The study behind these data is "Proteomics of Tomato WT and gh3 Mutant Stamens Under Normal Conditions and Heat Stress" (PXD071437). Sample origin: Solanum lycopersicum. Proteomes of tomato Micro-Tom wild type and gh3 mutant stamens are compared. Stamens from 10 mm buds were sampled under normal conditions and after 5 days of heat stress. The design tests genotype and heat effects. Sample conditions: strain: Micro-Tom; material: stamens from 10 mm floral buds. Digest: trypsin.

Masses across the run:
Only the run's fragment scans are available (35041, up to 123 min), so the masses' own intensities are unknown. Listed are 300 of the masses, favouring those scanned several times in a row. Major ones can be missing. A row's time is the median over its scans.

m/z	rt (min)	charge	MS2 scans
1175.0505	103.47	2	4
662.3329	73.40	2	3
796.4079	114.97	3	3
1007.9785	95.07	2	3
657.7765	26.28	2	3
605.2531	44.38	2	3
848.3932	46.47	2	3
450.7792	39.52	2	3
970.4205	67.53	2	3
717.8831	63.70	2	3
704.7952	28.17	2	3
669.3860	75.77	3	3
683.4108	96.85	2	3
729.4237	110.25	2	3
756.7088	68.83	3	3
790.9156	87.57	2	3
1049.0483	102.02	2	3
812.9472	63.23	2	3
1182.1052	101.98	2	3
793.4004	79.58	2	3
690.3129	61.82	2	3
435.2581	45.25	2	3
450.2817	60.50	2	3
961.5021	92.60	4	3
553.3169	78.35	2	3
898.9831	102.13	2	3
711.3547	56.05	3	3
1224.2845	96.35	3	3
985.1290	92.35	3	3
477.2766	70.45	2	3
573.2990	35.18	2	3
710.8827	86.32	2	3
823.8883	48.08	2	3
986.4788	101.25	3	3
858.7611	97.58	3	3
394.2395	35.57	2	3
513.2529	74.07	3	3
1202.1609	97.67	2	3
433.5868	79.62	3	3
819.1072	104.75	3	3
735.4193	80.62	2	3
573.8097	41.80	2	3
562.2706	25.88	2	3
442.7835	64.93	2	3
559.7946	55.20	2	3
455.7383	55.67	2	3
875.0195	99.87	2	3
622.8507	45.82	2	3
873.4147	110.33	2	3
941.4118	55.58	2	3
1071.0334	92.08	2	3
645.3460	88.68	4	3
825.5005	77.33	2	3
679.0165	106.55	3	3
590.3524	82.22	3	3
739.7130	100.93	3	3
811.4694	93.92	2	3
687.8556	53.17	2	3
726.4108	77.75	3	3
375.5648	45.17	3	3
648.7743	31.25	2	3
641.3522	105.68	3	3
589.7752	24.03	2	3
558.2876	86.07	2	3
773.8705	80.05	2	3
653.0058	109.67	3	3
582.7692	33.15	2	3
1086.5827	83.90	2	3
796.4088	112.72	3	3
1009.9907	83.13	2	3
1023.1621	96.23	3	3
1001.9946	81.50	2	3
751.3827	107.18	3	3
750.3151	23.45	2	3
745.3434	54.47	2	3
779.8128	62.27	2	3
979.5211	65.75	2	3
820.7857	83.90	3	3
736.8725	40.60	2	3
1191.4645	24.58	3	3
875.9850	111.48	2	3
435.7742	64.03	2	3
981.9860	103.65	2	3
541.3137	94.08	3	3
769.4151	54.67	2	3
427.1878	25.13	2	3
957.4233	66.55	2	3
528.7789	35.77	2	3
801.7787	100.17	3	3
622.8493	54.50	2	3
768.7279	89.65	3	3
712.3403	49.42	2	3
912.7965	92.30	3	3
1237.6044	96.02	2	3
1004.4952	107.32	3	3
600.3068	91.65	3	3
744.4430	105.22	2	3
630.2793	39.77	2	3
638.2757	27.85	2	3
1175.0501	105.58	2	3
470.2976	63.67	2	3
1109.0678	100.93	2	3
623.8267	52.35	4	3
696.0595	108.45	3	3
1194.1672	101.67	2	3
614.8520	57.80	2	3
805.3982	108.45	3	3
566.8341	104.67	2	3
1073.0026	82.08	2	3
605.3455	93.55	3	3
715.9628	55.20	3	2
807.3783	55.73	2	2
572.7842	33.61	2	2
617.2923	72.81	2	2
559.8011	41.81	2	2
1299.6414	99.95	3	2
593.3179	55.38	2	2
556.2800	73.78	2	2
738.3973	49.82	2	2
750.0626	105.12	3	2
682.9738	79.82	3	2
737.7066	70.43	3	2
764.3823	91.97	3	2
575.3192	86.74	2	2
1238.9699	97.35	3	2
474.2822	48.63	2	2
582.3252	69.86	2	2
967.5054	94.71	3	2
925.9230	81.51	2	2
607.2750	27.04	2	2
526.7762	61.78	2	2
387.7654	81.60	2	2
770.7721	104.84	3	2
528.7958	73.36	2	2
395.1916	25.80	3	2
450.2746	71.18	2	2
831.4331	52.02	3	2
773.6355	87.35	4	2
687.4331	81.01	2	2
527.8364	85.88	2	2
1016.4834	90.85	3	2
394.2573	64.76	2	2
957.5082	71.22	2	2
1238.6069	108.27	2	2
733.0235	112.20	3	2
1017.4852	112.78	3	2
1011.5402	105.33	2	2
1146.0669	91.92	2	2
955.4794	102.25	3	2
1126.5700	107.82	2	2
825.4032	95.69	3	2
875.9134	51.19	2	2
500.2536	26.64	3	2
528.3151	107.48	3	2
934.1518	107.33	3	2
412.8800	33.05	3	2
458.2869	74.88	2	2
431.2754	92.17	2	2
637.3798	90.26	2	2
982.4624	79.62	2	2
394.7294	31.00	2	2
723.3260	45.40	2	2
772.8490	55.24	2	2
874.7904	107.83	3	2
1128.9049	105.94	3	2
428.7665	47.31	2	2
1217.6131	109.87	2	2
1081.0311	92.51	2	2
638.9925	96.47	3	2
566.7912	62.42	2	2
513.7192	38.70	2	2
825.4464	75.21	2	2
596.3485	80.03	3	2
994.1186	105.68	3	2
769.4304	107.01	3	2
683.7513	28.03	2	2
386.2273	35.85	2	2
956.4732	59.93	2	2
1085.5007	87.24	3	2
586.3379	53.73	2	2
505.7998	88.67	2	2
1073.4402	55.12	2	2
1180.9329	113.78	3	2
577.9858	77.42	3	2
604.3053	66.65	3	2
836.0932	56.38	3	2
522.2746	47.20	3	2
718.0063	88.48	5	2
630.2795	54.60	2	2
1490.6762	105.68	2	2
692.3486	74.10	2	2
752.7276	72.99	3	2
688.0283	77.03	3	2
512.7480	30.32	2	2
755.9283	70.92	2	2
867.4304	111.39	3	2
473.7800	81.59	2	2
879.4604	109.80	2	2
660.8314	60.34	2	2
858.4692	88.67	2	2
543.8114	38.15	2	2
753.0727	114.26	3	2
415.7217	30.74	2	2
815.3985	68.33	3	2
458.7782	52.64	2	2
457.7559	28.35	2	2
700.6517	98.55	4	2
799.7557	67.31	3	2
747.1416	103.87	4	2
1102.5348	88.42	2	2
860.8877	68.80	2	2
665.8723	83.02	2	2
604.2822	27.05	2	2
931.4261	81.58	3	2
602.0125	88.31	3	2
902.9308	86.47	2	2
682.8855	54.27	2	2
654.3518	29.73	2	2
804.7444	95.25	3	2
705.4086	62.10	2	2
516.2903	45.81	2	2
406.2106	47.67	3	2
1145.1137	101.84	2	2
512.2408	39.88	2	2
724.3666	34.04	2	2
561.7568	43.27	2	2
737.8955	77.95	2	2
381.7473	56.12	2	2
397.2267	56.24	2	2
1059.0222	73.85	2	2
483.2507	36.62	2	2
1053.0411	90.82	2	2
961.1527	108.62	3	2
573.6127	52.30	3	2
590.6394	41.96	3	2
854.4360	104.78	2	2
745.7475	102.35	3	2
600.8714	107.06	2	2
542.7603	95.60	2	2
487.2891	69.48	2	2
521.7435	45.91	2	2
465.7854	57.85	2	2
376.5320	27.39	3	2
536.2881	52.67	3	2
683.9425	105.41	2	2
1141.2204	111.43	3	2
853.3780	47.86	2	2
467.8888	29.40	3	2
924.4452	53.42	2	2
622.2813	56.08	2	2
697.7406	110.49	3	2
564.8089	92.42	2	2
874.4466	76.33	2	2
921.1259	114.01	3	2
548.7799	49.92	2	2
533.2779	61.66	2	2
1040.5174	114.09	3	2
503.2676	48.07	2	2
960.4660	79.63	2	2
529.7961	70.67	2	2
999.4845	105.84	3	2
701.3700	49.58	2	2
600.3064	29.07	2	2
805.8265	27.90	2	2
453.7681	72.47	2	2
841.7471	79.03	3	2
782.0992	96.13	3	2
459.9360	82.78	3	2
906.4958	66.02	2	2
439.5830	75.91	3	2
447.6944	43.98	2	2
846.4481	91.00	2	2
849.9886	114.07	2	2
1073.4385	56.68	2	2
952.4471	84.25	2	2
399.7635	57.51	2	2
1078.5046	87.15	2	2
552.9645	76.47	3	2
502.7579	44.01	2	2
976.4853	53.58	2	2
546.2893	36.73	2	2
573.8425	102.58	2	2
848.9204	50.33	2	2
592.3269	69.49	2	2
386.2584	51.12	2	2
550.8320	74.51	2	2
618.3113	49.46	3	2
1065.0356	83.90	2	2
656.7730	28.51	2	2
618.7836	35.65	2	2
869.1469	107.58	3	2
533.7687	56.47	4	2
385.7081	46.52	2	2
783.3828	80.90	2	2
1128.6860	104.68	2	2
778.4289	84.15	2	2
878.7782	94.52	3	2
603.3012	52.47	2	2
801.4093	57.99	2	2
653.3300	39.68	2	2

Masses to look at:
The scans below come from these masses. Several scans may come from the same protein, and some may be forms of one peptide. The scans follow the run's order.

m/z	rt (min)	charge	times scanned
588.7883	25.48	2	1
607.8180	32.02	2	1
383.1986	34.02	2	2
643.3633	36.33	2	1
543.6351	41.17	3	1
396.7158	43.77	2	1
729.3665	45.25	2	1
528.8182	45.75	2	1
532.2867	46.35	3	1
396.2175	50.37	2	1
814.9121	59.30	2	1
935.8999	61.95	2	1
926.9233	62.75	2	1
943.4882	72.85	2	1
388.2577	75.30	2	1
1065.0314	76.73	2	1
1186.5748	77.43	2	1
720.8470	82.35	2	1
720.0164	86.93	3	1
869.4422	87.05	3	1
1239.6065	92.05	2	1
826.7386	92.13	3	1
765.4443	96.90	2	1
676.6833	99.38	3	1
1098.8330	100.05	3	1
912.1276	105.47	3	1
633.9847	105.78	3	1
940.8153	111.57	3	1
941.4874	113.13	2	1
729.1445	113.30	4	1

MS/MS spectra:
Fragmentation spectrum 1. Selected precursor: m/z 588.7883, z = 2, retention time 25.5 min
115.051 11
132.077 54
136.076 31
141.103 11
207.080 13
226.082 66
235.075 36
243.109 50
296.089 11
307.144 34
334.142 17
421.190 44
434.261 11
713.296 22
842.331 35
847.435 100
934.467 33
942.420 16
Assignments: {"y4": 434.261, "y8": 847.435, "y9 +S": 934.467, "b2 +NQ": 243.109, "b2-NH3": 226.082}
Potential peptides:
  NQSPGMQSTVK (prob. 90%)
Probable second peptide in the scan: M(+15.99)SVEYENC(+57.02)K, 2+, precursor 588.24. Ions: b2 235.075, y2 307.144, b3 334.142, y3 421.190, y5 713.296, y6 842.331

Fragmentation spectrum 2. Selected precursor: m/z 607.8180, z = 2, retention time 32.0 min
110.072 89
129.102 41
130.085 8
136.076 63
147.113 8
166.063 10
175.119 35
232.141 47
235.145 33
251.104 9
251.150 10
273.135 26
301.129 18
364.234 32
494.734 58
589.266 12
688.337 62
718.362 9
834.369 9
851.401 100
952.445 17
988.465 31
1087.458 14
Assignments: {"y1 +R": 175.119, "y2 +G": 232.141, "y5 +NQD": 589.266, "y6 +V": 688.337, "y7 +Y": 851.401, "y8 +H": 988.465, "y8 2+": 494.734, "b3 +LIH": 364.234, "y7-NH3": 834.369, "IH internal": 251.150, "HY-CO internal": 273.135, "HY internal": 301.129, "Imm-H": 110.072, "Imm-Y": 136.076}
Potential peptides:
  LIHYVNQDGR (prob. 99%)

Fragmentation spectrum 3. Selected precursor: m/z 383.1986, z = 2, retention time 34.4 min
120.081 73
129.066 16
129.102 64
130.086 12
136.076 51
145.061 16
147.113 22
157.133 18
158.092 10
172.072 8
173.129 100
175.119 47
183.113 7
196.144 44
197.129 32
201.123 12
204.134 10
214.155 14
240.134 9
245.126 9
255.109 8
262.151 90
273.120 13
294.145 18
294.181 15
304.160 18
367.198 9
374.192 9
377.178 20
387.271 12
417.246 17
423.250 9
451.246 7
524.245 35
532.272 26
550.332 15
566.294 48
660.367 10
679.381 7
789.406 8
Assignments: no assignments
Potential peptides: not identified

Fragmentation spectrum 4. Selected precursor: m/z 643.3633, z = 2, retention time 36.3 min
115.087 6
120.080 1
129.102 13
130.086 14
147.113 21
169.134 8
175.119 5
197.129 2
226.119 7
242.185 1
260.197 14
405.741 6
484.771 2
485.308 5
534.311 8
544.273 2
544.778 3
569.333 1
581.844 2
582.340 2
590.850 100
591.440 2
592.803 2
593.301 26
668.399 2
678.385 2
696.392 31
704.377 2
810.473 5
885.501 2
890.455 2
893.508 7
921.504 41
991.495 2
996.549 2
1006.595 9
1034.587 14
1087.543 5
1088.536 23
Assignments: no assignments
Potential peptides: none found

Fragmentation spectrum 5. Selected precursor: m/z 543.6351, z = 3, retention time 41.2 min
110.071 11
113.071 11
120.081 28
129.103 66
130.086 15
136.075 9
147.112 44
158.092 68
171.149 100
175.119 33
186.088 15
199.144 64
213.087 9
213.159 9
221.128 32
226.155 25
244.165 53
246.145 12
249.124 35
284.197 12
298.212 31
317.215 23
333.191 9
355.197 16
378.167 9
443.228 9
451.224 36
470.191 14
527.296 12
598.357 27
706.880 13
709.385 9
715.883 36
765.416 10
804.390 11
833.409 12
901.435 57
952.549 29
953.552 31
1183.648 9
Assignments: {"y1 +K": 147.112, "y2 +P": 244.165, "y5 +PEK": 598.357, "y8 +PKE": 952.549, "y9 2+ +T": 527.296, "y12 2+ +TFE": 715.883, "y13 2+ +V": 765.416, "b2 +VV": 199.144, "y1-H2O": 129.103, "y1-NH3": 130.086, "y2-H2O": 226.155, "y6-H2O": 709.385, "y6-H2O 2+": 355.197, "y12-H2O 2+": 706.880, "a2": 171.149, "TF-CO internal": 221.128, "TF internal": 249.124, "TFE internal": 378.167, "Imm-F": 120.081, "y8 M+1": 953.552}
Potential peptides:
  VVTFETPKEPEKPK (prob. 99%)

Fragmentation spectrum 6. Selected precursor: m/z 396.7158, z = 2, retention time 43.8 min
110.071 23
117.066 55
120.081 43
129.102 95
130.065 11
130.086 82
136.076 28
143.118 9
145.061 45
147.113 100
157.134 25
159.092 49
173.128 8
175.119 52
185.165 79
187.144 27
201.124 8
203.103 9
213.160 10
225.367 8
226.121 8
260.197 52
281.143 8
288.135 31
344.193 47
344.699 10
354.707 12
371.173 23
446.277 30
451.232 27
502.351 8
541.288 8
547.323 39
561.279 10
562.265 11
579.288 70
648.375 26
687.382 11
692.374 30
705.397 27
Assignments: {"y1 +K": 147.113, "y2 +L": 260.197, "y3 +W": 446.277, "y4 +T": 547.323, "y5 +T": 648.375, "y6 +G": 705.397, "b2 +SG": 145.061, "y1-H2O": 129.102, "y1-NH3": 130.086, "y6-H2O": 687.382, "y6-H2O 2+": 344.193, "a2": 117.066, "TT internal": 203.103, "TW internal": 288.135, "Imm-W": 159.092}
Potential peptides:
  SGTTWLK (prob. 99%)

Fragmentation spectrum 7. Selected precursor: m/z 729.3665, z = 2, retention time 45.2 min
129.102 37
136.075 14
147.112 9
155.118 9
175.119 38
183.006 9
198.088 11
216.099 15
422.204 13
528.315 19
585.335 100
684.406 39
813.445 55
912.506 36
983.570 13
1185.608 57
Assignments: {"y1 +K": 147.112, "y5": 528.315, "y6 +G": 585.335, "y7 +V": 684.406, "y8 +E": 813.445, "y9 +V": 912.506, "y10 +A": 983.570, "y12 +SD": 1185.608, "y1-H2O": 129.102, "SQ-H2O internal": 198.088, "SQ internal": 216.099}
Potential peptides:
  GSQSDAVEVGPGNLK (prob. 99%)

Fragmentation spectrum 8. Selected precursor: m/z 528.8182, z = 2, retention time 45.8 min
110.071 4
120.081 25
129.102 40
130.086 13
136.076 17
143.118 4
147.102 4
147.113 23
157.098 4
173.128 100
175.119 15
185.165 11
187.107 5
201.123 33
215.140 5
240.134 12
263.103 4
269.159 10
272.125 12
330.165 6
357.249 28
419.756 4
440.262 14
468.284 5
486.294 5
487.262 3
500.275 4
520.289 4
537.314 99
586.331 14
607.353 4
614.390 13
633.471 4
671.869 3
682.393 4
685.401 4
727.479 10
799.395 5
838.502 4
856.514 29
Assignments: {"y1 +K": 147.113, "y3 +PL": 357.249, "y4 +E": 486.294, "y5 +K": 614.390, "y7 +EI": 856.514, "b2 +SI": 201.123, "b3 +E": 330.165, "y1-H2O": 129.102, "y1-NH3": 130.086, "y4-H2O": 468.284, "y7-H2O": 838.502, "y7-H2O 2+": 419.756, "a2": 173.128, "EIKE internal": 500.275}
Potential peptides:
  SIEIKEPLK (prob. 98%)

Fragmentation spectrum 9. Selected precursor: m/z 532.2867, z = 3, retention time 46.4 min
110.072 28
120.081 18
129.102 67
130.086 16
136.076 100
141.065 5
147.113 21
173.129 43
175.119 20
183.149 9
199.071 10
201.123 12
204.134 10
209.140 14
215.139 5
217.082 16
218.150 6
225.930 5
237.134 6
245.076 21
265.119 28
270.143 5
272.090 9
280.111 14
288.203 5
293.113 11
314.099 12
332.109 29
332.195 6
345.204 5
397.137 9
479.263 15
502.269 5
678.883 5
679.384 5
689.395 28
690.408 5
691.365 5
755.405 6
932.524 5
Assignments: {"y1 +K": 147.113, "y2 +A": 218.150, "y3 +N": 332.195, "y4 +F": 479.263, "y6 +PI": 689.395, "y6 2+": 345.204, "y8 +KD": 932.524, "b2 +YE": 293.113, "y1-H2O": 129.102, "y1-NH3": 130.086, "y2-NH3": 201.123, "a2": 265.119, "Imm-F": 120.081, "Imm-Y": 136.076}
Potential peptides:
  YEELKKDPIFNAK (prob. 99%)

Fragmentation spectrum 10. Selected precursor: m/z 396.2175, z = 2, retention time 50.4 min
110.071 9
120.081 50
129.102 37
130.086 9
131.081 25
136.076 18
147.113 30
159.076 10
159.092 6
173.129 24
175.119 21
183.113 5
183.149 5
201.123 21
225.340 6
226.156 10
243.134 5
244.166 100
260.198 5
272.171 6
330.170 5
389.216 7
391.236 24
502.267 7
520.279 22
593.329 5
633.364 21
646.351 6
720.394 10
Assignments: {"y1 +K": 147.113, "y2 +P": 244.166, "y3 +F": 391.236, "y4 +E": 520.279, "y5 +L": 633.364, "y6 +S": 720.394, "b2 +AS": 159.076, "y1-H2O": 129.102, "y1-NH3": 130.086, "y2-H2O": 226.156, "y4-H2O": 502.267, "a2": 131.081, "SL-CO internal": 173.129, "SL-H2O internal": 183.113, "SL internal": 201.123, "LE internal": 243.134, "Imm-F": 120.081}
Potential peptides:
  ASLEFPK (prob. 99%)

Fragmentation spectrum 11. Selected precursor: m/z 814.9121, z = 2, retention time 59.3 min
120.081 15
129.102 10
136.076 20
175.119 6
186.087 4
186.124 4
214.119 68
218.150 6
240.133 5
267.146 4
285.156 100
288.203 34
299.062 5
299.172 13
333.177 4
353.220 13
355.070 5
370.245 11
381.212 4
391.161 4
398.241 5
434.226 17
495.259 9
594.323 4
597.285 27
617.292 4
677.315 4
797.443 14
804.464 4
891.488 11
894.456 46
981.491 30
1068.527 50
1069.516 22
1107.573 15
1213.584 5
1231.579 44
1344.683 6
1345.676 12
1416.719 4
Assignments: {"y2 +AK": 218.150, "y3 +D": 333.177, "y4 +T": 434.226, "y5 +Y": 597.285, "y8 +PSI": 894.456, "y9 +S": 981.491, "y10 +S": 1068.527, "y11 +Y": 1231.579, "y12 +L": 1344.683, "b2 +VN": 214.119, "b3 +A": 285.156, "b4 +L": 398.241, "y1-H2O": 129.102, "y11-H2O": 1213.584, "b3-H2O": 267.146, "b4-NH3": 381.212, "a2": 186.124, "a4": 370.245, "NA internal": 186.087, "NAL internal": 299.172, "PSIYTD internal": 677.315, "Imm-Y": 136.076}
Potential peptides:
  VNALYSSPSIYTDAK (prob. 99%)

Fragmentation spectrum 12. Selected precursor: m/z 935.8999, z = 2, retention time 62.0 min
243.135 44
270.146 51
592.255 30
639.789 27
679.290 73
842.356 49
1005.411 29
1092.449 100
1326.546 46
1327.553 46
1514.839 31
Assignments: {"y6": 592.255, "y7 +S": 679.290, "y8 +Y": 842.356, "y9 +Y": 1005.411, "y10 +S": 1092.449, "y12 +SF": 1326.546, "b3-H2O": 270.146, "LE internal": 243.135, "y12 M+1": 1327.553}
Potential peptides:
  SSLEQSFSYYSADDGSK (prob. 90%)

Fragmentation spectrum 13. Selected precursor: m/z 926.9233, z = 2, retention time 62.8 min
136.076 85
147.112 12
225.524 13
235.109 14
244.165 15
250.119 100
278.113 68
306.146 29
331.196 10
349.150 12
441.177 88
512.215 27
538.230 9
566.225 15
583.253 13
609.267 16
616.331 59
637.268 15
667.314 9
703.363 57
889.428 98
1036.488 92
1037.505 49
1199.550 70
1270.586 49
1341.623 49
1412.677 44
Assignments: {"y1 +K": 147.112, "y2 +P": 244.165, "y3 +S": 331.196, "y6 +PTS": 616.331, "y7 +S": 703.363, "y9 +GE": 889.428, "y10 +F": 1036.488, "y11 +Y": 1199.550, "y12 +A": 1270.586, "y13 +A": 1341.623, "y14 +A": 1412.677, "b2 +NY": 278.113, "b3 +Y": 441.177, "b4 +A": 512.215, "b5 +A": 583.253, "b5-NH3": 566.225, "b6-NH3": 637.268, "a2": 250.119, "YA internal": 235.109, "YAA internal": 306.146, "Imm-Y": 136.076}
Potential peptides:
  NYYAAAYFGESPTSSPK (prob. 99%)

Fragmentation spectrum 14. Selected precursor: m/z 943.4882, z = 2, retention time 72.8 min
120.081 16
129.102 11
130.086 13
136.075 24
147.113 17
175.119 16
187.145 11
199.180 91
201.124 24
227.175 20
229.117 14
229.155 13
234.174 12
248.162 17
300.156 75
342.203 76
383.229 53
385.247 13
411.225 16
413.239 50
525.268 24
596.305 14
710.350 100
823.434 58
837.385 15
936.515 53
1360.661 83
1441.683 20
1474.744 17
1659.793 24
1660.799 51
Assignments: no assignments
Potential peptides: no peptide assigned

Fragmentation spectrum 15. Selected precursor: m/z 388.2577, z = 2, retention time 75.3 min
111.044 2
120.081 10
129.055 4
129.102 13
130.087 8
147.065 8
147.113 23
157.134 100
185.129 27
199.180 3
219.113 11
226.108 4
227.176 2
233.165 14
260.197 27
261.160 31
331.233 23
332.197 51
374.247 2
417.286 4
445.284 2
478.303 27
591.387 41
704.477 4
Assignments: {"y1 +K": 147.113, "y2 +I": 260.197, "y3 +A": 331.233, "y4 +F": 478.303, "y5 +L": 591.387, "y6 +L": 704.477, "b2 +AL": 185.129, "b4 +LF": 445.284, "y1-H2O": 129.102, "y1-NH3": 130.087, "a2": 157.134, "a4": 417.286, "LL-CO internal": 199.180, "FA internal": 219.113, "LL internal": 227.176, "LF-CO internal": 233.165, "LF internal": 261.160, "LFA internal": 332.197, "LLF internal": 374.247, "Imm-F": 120.081}
Potential peptides:
  ALLFAIK (prob. 99%)

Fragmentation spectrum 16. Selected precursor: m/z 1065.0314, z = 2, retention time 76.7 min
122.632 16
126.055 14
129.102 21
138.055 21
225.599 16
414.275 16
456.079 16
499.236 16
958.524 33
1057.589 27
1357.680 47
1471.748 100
Assignments: {"y4": 414.275, "y10": 958.524, "y11 +V": 1057.589, "y14 +GNE": 1357.680, "y15 +N": 1471.748, "y1-H2O": 129.102}
Potential peptides:
  ENGPFINGNEVSAADLSLGPK (prob. 90%)

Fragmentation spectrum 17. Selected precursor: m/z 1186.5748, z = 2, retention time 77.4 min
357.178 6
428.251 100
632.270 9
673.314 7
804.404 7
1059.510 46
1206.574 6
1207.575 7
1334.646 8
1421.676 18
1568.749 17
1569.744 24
Assignments: {"y4": 428.251, "y9": 1059.510, "y10 +F": 1206.574, "y12 +GA": 1334.646, "y13 +S": 1421.676, "y14 +F": 1568.749, "b8": 804.404, "b4-H2O": 357.178, "b7-H2O": 673.314, "PQNYE internal": 632.270, "y10 M+1": 1207.575, "y14 M+1": 1569.744}
Potential peptides:
  SLSSSTQIFSGAFPQNYEPPSK (prob. 90%)

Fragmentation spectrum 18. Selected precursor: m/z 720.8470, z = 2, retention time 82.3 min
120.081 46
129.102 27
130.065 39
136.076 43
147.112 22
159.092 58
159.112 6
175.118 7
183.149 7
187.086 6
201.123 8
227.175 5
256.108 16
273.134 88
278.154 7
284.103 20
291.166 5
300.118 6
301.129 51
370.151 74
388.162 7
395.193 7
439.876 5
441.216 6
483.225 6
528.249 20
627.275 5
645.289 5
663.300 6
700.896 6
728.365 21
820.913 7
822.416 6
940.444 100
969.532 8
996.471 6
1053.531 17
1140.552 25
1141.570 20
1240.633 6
Assignments: {"y1 +K": 147.112, "y2 +M": 278.154, "y3 +Y": 441.216, "y4 +S": 528.249, "y6 +SL": 728.365, "y8 +PD": 940.444, "y9 +I": 1053.531, "y10 +S": 1140.552, "b2 +NW": 301.129, "b3 +S": 388.162, "y1-H2O": 129.102, "b2-NH3": 284.103, "b3-H2O": 370.151, "a2": 273.134, "SI internal": 201.123, "PDS internal": 300.118, "PDSLSY internal": 663.300, "Imm-Y": 136.076, "Imm-W": 159.092}
Potential peptides:
  NWSIPDSLSYMK (prob. 99%)

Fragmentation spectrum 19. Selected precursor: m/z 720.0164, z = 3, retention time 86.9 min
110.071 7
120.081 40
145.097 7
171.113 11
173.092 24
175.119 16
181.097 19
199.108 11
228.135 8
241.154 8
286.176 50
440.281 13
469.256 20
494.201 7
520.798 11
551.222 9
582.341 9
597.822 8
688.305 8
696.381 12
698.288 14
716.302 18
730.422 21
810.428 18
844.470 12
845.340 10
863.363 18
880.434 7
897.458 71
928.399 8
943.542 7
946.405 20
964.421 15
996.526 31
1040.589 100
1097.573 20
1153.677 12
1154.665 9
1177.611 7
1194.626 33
Assignments: {"y1 +R": 175.119, "y3 +FF": 469.256, "y4 +I": 582.341, "y5 +N": 696.381, "y6 +N": 810.428, "y7 +S": 897.458, "y8 +V": 996.526, "y9 +T": 1097.573, "y10 +P": 1194.626, "y10 2+": 597.822, "b7": 716.302, "b8 +F": 863.363, "b9 +T": 964.421, "y7-NH3": 880.434, "y10-NH3": 1177.611, "b5-H2O": 494.201, "b6-H2O": 551.222, "b7-H2O": 698.288, "b9-H2O": 946.405, "a7": 688.305, "TP-CO internal": 171.113, "TP-H2O internal": 181.097, "TP internal": 199.108, "NI internal": 228.135, "Imm-H": 110.071, "Imm-F": 120.081}
Potential peptides:
  EGSHTGFFTPTVSNNIFFR (prob. 99%)
Probable second peptide in the scan: TAILPVNPTFLPR, 2+, precursor 719.92. Ions: b2 173.092, b3 286.176, y6 730.422, y7 844.470, y8 943.542, y9 1040.589, y10 1153.677

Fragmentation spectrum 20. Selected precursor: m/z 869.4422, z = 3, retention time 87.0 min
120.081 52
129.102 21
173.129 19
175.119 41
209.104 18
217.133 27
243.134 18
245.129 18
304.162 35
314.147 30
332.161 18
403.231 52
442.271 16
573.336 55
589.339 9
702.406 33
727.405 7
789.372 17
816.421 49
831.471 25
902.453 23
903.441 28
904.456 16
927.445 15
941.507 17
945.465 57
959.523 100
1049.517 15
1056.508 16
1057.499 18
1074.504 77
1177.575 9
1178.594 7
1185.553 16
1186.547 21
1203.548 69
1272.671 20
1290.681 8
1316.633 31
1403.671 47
Assignments: {"y1 +R": 175.119, "y2 +E": 304.162, "y3 +V": 403.231, "y5 +GI": 573.336, "y7 +NE": 816.421, "y8 +E": 945.465, "y9 +E": 1074.504, "y10 +E": 1203.548, "y11 +L": 1316.633, "y12 +S": 1403.671, "b4": 442.271, "b5 +F": 589.339, "b7 +LE": 831.471, "b8 +Q": 959.523, "b11 +PFS": 1290.681, "y8-H2O": 927.445, "y9-H2O": 1056.508, "y10-H2O": 1185.553, "b8-H2O": 941.507, "b11-H2O": 1272.671, "PF-CO internal": 217.133, "LE internal": 243.134, "PF internal": 245.129, "PFS internal": 332.161, "Imm-F": 120.081, "y10-H2O M+1": 1186.547}
Potential peptides:
  KLAEFLEQPFSLEEENEGIVER (prob. 90%)

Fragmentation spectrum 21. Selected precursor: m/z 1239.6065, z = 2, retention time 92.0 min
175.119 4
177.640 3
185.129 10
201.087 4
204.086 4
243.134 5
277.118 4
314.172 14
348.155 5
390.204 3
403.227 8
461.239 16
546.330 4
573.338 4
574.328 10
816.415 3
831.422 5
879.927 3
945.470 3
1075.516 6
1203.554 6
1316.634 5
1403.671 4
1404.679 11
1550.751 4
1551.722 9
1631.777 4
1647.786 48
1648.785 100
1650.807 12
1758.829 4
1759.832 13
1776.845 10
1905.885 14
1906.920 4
Compared with scan 20, the neutral mass is about 128.11 Da lighter. Shared peaks include that scan's y1, y3, y5, y7, y8, y10, y11 and y12. Moved by the same mass: scan 20's b4 to 314.172 (b3 here), b5 to 461.239 (b4 here), b8 to 831.422 (b7 here).
Assignments: {"y1 +R": 175.119, "y3 +VE": 403.227, "y5 +GI": 573.338, "y7 +NE": 816.415, "y8 +E": 945.470, "y10 +EE": 1203.554, "y11 +L": 1316.634, "y12 +S": 1403.671, "y13 +F": 1550.751, "y14 +P": 1647.786, "b2 +LA": 185.129, "b3 +E": 314.172, "b4 +F": 461.239, "b5 +L": 574.328, "b7 +EQ": 831.422, "b12": 1404.679, "b15 +EEN": 1776.845, "b16 +E": 1905.885, "y15-NH3 2+": 879.927, "b15-H2O": 1758.829, "b15-NH3": 1759.832, "a5": 546.330, "AE internal": 201.087, "LE internal": 243.134, "EF internal": 277.118, "AEF internal": 348.155, "EFL internal": 390.204}
Potential peptides:
  LAEFLEQPFSLEEENEGIVER (prob. 98%)

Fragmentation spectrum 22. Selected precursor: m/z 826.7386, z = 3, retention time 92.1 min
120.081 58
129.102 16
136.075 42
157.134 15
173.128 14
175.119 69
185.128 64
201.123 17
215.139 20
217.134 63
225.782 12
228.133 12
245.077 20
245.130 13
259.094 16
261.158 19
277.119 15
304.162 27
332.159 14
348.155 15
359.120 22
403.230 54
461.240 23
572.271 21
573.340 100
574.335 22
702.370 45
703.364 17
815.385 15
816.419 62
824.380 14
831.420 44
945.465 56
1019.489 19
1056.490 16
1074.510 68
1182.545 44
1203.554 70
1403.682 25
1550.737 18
Same neutral mass as scan 21, in a different charge state and at about the same time. The peaks in common include that scan's y1, y3, y5, y7, y8, y10, y12 and y13.
Assignments: {"y1 +R": 175.119, "y2 +E": 304.162, "y3 +V": 403.230, "y5 +GI": 573.340, "y6 +E": 702.370, "y7 +N": 816.419, "y8 +E": 945.465, "y9 +E": 1074.510, "y10 +E": 1203.554, "y12 +SL": 1403.682, "y13 +F": 1550.737, "b2 +LA": 185.128, "b4 +EF": 461.240, "b6 +LE": 703.364, "b7 +Q": 831.420, "y9-H2O": 1056.490, "y14-H2O 2+": 815.385, "a2": 157.134, "SL-CO internal": 173.128, "SL internal": 201.123, "PF-CO internal": 217.134, "PF internal": 245.130, "EE internal": 259.094, "FL internal": 261.158, "EF internal": 277.119, "PFS internal": 332.159, "AEF internal": 348.155, "Imm-F": 120.081}
Potential peptides:
  LAEFLEQPFSLEEENEGIVER (prob. 99%)

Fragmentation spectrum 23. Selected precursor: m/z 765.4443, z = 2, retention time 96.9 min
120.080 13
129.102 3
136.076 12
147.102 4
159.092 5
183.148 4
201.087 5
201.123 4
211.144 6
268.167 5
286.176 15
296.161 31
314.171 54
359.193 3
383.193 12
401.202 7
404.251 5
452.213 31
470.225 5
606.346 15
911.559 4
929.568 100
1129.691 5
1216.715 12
Assignments: {"y4": 404.251, "y6 +TT": 606.346, "y9 +PLL": 929.568, "y11 +SI": 1129.691, "y12 +S": 1216.715, "b2 +(+42.01)-AS": 201.087, "b3 +L": 314.171, "b4 +S": 401.202, "y1-H2O": 129.102, "y9-H2O": 911.559, "b3-H2O": 296.161, "b4-H2O": 383.193, "b5-H2O": 470.225, "a3": 286.176, "IP-CO internal": 183.148, "SL internal": 201.123, "IP internal": 211.144, "TTGV internal": 359.193}
Potential peptides:
  (+42.01)-ASLSSIPLLTTGVTK (prob. 90%)

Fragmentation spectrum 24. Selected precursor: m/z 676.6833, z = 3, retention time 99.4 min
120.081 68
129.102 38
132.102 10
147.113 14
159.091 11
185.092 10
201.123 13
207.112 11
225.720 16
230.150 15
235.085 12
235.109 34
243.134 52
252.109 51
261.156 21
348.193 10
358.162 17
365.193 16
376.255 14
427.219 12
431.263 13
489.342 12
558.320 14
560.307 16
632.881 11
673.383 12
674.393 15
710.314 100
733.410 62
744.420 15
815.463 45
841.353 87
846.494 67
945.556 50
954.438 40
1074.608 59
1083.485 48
Assignments: {"y1 +K": 147.113, "y3 +TK": 376.255, "y4 +I": 489.342, "y6 +DE": 733.410, "y7 +L": 846.494, "y8 +V": 945.556, "y9 +E": 1074.608, "b2 +NH": 252.109, "b3 +L": 365.193, "b6 +SEE": 710.314, "b7 +M": 841.353, "b8 +I": 954.438, "b9 +E": 1083.485, "y1-H2O": 129.102, "b2-NH3": 235.085, "LS internal": 201.123, "TK internal": 230.150, "IE internal": 243.134, "LDE internal": 358.162}
Potential peptides:
  NHLSEEMIEVLDEITKK (prob. 99%)
Probable second peptide in the scan: SC(+57.02)GSC(+57.02)WAFSAVAAIEGINK, 3+, precursor 676.65. Ions: y2 261.156, y4 431.263, y5 560.307, y7 744.420, y8 815.463

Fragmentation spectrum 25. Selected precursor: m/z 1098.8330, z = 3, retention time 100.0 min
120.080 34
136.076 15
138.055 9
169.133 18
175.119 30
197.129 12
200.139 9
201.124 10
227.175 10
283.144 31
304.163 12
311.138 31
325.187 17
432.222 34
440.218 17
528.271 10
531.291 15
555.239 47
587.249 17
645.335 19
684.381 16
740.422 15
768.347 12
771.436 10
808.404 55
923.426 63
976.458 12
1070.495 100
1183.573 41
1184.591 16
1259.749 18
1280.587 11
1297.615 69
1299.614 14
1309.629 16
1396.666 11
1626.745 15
Assignments: {"y1 +R": 175.119, "y2 +E": 304.163, "y3 +Q": 432.222, "y4 +V": 531.291, "y5 +N": 645.335, "y6 +Y": 808.404, "y7 +D": 923.426, "y8 +F": 1070.495, "y9 +L": 1183.573, "y10 +N": 1297.615, "y11 +V": 1396.666, "y13 +DD": 1626.745, "b2 +FY": 311.138, "b4 +FE": 587.249, "y10-NH3": 1280.587, "a2": 283.144, "PV-CO internal": 169.133, "PV internal": 197.129, "SL internal": 201.124, "PVQ internal": 325.187, "PVQD internal": 440.218, "PVQDD internal": 555.239, "Imm-F": 120.080, "Imm-Y": 136.076}
Potential peptides:
  FYFEVNDDNSLPVQDDVNLFDYNVQER (prob. 99%)

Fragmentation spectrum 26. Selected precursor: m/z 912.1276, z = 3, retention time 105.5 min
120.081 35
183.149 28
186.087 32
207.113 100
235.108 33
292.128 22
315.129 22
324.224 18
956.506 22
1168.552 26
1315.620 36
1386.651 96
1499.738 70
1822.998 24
Assignments: {"y10": 1168.552, "y11 +F": 1315.620, "y12 +A": 1386.651, "y13 +L": 1499.738, "b2 +SF": 235.108, "b3 +G": 292.128, "a2": 207.113, "GQ internal": 186.087, "GQE internal": 315.129, "Imm-F": 120.081}
Potential peptides:
  SFGQEIYSPLLLAFTEQDGDKFTK (prob. 90%)

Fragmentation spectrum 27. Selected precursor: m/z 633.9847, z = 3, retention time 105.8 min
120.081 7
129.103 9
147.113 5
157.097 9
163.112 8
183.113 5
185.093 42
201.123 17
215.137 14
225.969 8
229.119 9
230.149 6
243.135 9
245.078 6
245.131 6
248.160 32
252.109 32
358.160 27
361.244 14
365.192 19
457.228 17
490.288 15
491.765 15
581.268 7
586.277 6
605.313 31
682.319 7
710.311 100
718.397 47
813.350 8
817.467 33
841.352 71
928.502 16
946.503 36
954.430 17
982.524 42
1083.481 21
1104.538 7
Relative to scan 24, this peptide measures about 128.10 Da lighter. The peaks in common include scan 24's b2, b3, b6, b7, b8, b9 and y1. Shifted by that mass: that scan's y3 to 248.160 (y2 here), y4 to 361.244 (y3 here), y6 to 605.313 (y5 here), y7 to 718.397 (y6 here), y8 to 817.467 (y7 here).
Assignments: {"y1 +K": 147.113, "y2 +T": 248.160, "y3 +I": 361.244, "y4 +E": 490.288, "y5 +D": 605.313, "y6 +L": 718.397, "y7 +V": 817.467, "y8 +E": 946.503, "b2 +NH": 252.109, "b3 +L": 365.192, "b5 +SE": 581.268, "b6 +E": 710.311, "b7 +M": 841.352, "b8 +I": 954.430, "b9 +E": 1083.481, "y1-H2O": 129.103, "y2-H2O": 230.149, "y8-H2O": 928.502, "a6": 682.319, "LS-H2O internal": 183.113, "LS internal": 201.123, "IT internal": 215.137, "EV internal": 229.119, "IE internal": 243.135, "DE internal": 245.078, "MI internal": 245.131, "LDE internal": 358.160, "EVLD internal": 457.228}
Potential peptides:
  NHLSEEMIEVLDEITK (prob. 99%)

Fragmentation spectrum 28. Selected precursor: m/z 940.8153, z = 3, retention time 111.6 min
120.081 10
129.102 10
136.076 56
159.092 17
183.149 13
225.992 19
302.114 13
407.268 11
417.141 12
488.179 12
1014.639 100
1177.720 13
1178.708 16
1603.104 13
Assignments: {"y3 +FLK": 407.268, "y9": 1014.639, "y10 +Y": 1177.720, "b4": 488.179, "y1-H2O": 129.102, "DW internal": 302.114, "DWD internal": 417.141, "Imm-F": 120.081, "Imm-Y": 136.076, "Imm-W": 159.092}
Potential peptides:
  ADWDLQVNQPAAGNYYPINLGLFLK (prob. 60%)

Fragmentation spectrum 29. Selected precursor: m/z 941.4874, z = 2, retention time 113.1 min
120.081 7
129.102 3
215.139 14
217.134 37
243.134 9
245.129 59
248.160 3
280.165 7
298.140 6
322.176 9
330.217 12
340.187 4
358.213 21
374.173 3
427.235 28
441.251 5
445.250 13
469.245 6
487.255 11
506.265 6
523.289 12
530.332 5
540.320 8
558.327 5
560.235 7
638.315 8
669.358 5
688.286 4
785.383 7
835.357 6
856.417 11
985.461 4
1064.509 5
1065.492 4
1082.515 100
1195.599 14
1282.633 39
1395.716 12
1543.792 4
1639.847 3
Assignments: {"y2 +TK": 248.160, "y4 +QF": 523.289, "y5 +D": 638.315, "y6 +F": 785.383, "y7 +A": 856.417, "y8 +E": 985.461, "y9 +P": 1082.515, "y10 +L": 1195.599, "y11 +S": 1282.633, "y12 +I": 1395.716, "y14 +PF": 1639.847, "b2 +EL": 243.134, "b3 +P": 340.187, "b4 +F": 487.255, "y1-H2O": 129.102, "y4-NH3": 506.265, "y9-H2O": 1064.509, "y9-NH3": 1065.492, "b3-H2O": 322.176, "b4-H2O": 469.245, "b6-H2O": 669.358, "a2": 215.139, "PF-CO internal": 217.134, "PF internal": 245.129, "PEA internal": 298.140, "LPF internal": 358.213, "PFISL internal": 558.327, "PEAFD internal": 560.235, "Imm-F": 120.081}
Potential peptides:
  ELPFISLPEAFDQFTK (prob. 99%)

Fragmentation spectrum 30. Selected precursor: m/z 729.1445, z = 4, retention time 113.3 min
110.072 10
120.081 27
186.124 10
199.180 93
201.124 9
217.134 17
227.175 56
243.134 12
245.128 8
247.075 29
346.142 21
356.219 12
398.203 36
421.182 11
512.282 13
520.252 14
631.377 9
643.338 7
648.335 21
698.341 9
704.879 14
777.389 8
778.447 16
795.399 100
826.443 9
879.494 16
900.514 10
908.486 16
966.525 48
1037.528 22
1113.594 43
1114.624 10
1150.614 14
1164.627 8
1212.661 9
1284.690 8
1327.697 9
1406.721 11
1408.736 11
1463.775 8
Assignments: no assignments
Potential peptides: no peptide assigned

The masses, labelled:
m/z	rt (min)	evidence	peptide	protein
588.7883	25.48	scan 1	NQSPGMQSTVK	Alpha-mannosidase (E0XN34)
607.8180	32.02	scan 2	LIHYVNQDGR	Alpha-mannosidase (E0XN34)
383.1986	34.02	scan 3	no label	-
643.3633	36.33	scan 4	no label	-
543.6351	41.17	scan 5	VVTFETPKEPEKPK	HMA domain-containing protein (A0A3Q7G0G4)
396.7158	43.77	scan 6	SGTTWLK	Sulfotransferase (A0A3Q7FSP7)
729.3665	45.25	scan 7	GSQSDAVEVGPGNLK	Alpha-mannosidase (E0XN34)
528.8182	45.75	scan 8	SIEIKEPLK	HMA domain-containing protein (A0A3Q7G0G4)
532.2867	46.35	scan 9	YEELKKDPIFNAK	Sulfotransferase (A0A3Q7FSP7)
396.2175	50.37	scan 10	ASLEFPK	Sulfotransferase (A0A3Q7FSP7)
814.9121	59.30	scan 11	VNALYSSPSIYTDAK	Alpha-mannosidase (E0XN34)
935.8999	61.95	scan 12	SSLEQSFSYYSADDGSK	Alpha-mannosidase (E0XN34)
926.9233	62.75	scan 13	NYYAAAYFGESPTSSPK	Alpha-mannosidase (E0XN34)
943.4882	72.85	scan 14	no label	-
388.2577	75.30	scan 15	ALLFAIK	Sulfotransferase (A0A3Q7FSP7)
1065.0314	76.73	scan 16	ENGPFINGNEVSAADLSLGPK	Dehydroascorbate reductase (A0A3Q7ISE3)
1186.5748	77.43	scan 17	SLSSSTQIFSGAFPQNYEPPSK	Alpha-mannosidase (E0XN34)
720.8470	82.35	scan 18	NWSIPDSLSYMK	Dehydroascorbate reductase (A0A3Q7ISE3)
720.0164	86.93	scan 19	EGSHTGFFTPTVSNNIFFR	Sulfotransferase (A0A3Q7FSP7)
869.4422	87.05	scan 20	KLAEFLEQPFSLEEENEGIVER	Sulfotransferase (A0A3Q7FSP7)
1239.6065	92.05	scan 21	LAEFLEQPFSLEEENEGIVER	Sulfotransferase (A0A3Q7FSP7)
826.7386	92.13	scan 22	LAEFLEQPFSLEEENEGIVER	Sulfotransferase (A0A3Q7FSP7)
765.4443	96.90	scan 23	(+42.01)-ASLSSIPLLTTGVTK	Sulfotransferase (A0A3Q7FSP7)
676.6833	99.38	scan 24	NHLSEEMIEVLDEITKK	Sulfotransferase (A0A3Q7FSP7)
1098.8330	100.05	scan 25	FYFEVNDDNSLPVQDDVNLFDYNVQER	Alpha-mannosidase (E0XN34)
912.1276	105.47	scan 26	SFGQEIYSPLLLAFTEQDGDKFTK	Alpha-mannosidase (E0XN34)
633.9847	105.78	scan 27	NHLSEEMIEVLDEITK	Sulfotransferase (A0A3Q7FSP7)
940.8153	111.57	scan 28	ADWDLQVNQPAAGNYYPINLGLFLK (uncertain)	Alpha-mannosidase (E0XN34), if the peptide is right
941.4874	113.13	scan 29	ELPFISLPEAFDQFTK	Sulfotransferase (A0A3Q7FSP7)
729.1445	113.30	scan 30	no label	-

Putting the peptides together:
- Scans 1, 2, 7, 11, 12, 13, 17, 25 and 26: 9 peptides of Alpha-mannosidase (LOC100500729, E0XN34). These scans cover residues 107-117, 220-268, 311-335, 541-557, 596-610, 632-648 and 864-887 of its 1028 residues. Scan 28 may belong here too.
- Scans 5 and 8: 2 peptides of HMA domain-containing protein (LOC101257948, A0A3Q7G0G4). These scans cover residues 75-83 and 112-125 of its 266 residues.
- Scans 6, 9, 10, 15, 19, 20, 21, 22, 23, 24, 27 and 29: 11 peptides of Sulfotransferase (LOC101261603, A0A3Q7FSP7). These scans cover residues 2-16, 74-87, 171-186, 204-210, 217-251, 269-287 and 296-312 of its 316 residues.
- Scans 16 and 18: 2 peptides of Dehydroascorbate reductase (A0A3Q7ISE3). These scans cover residues 212-232 and 245-256 of its 288 residues.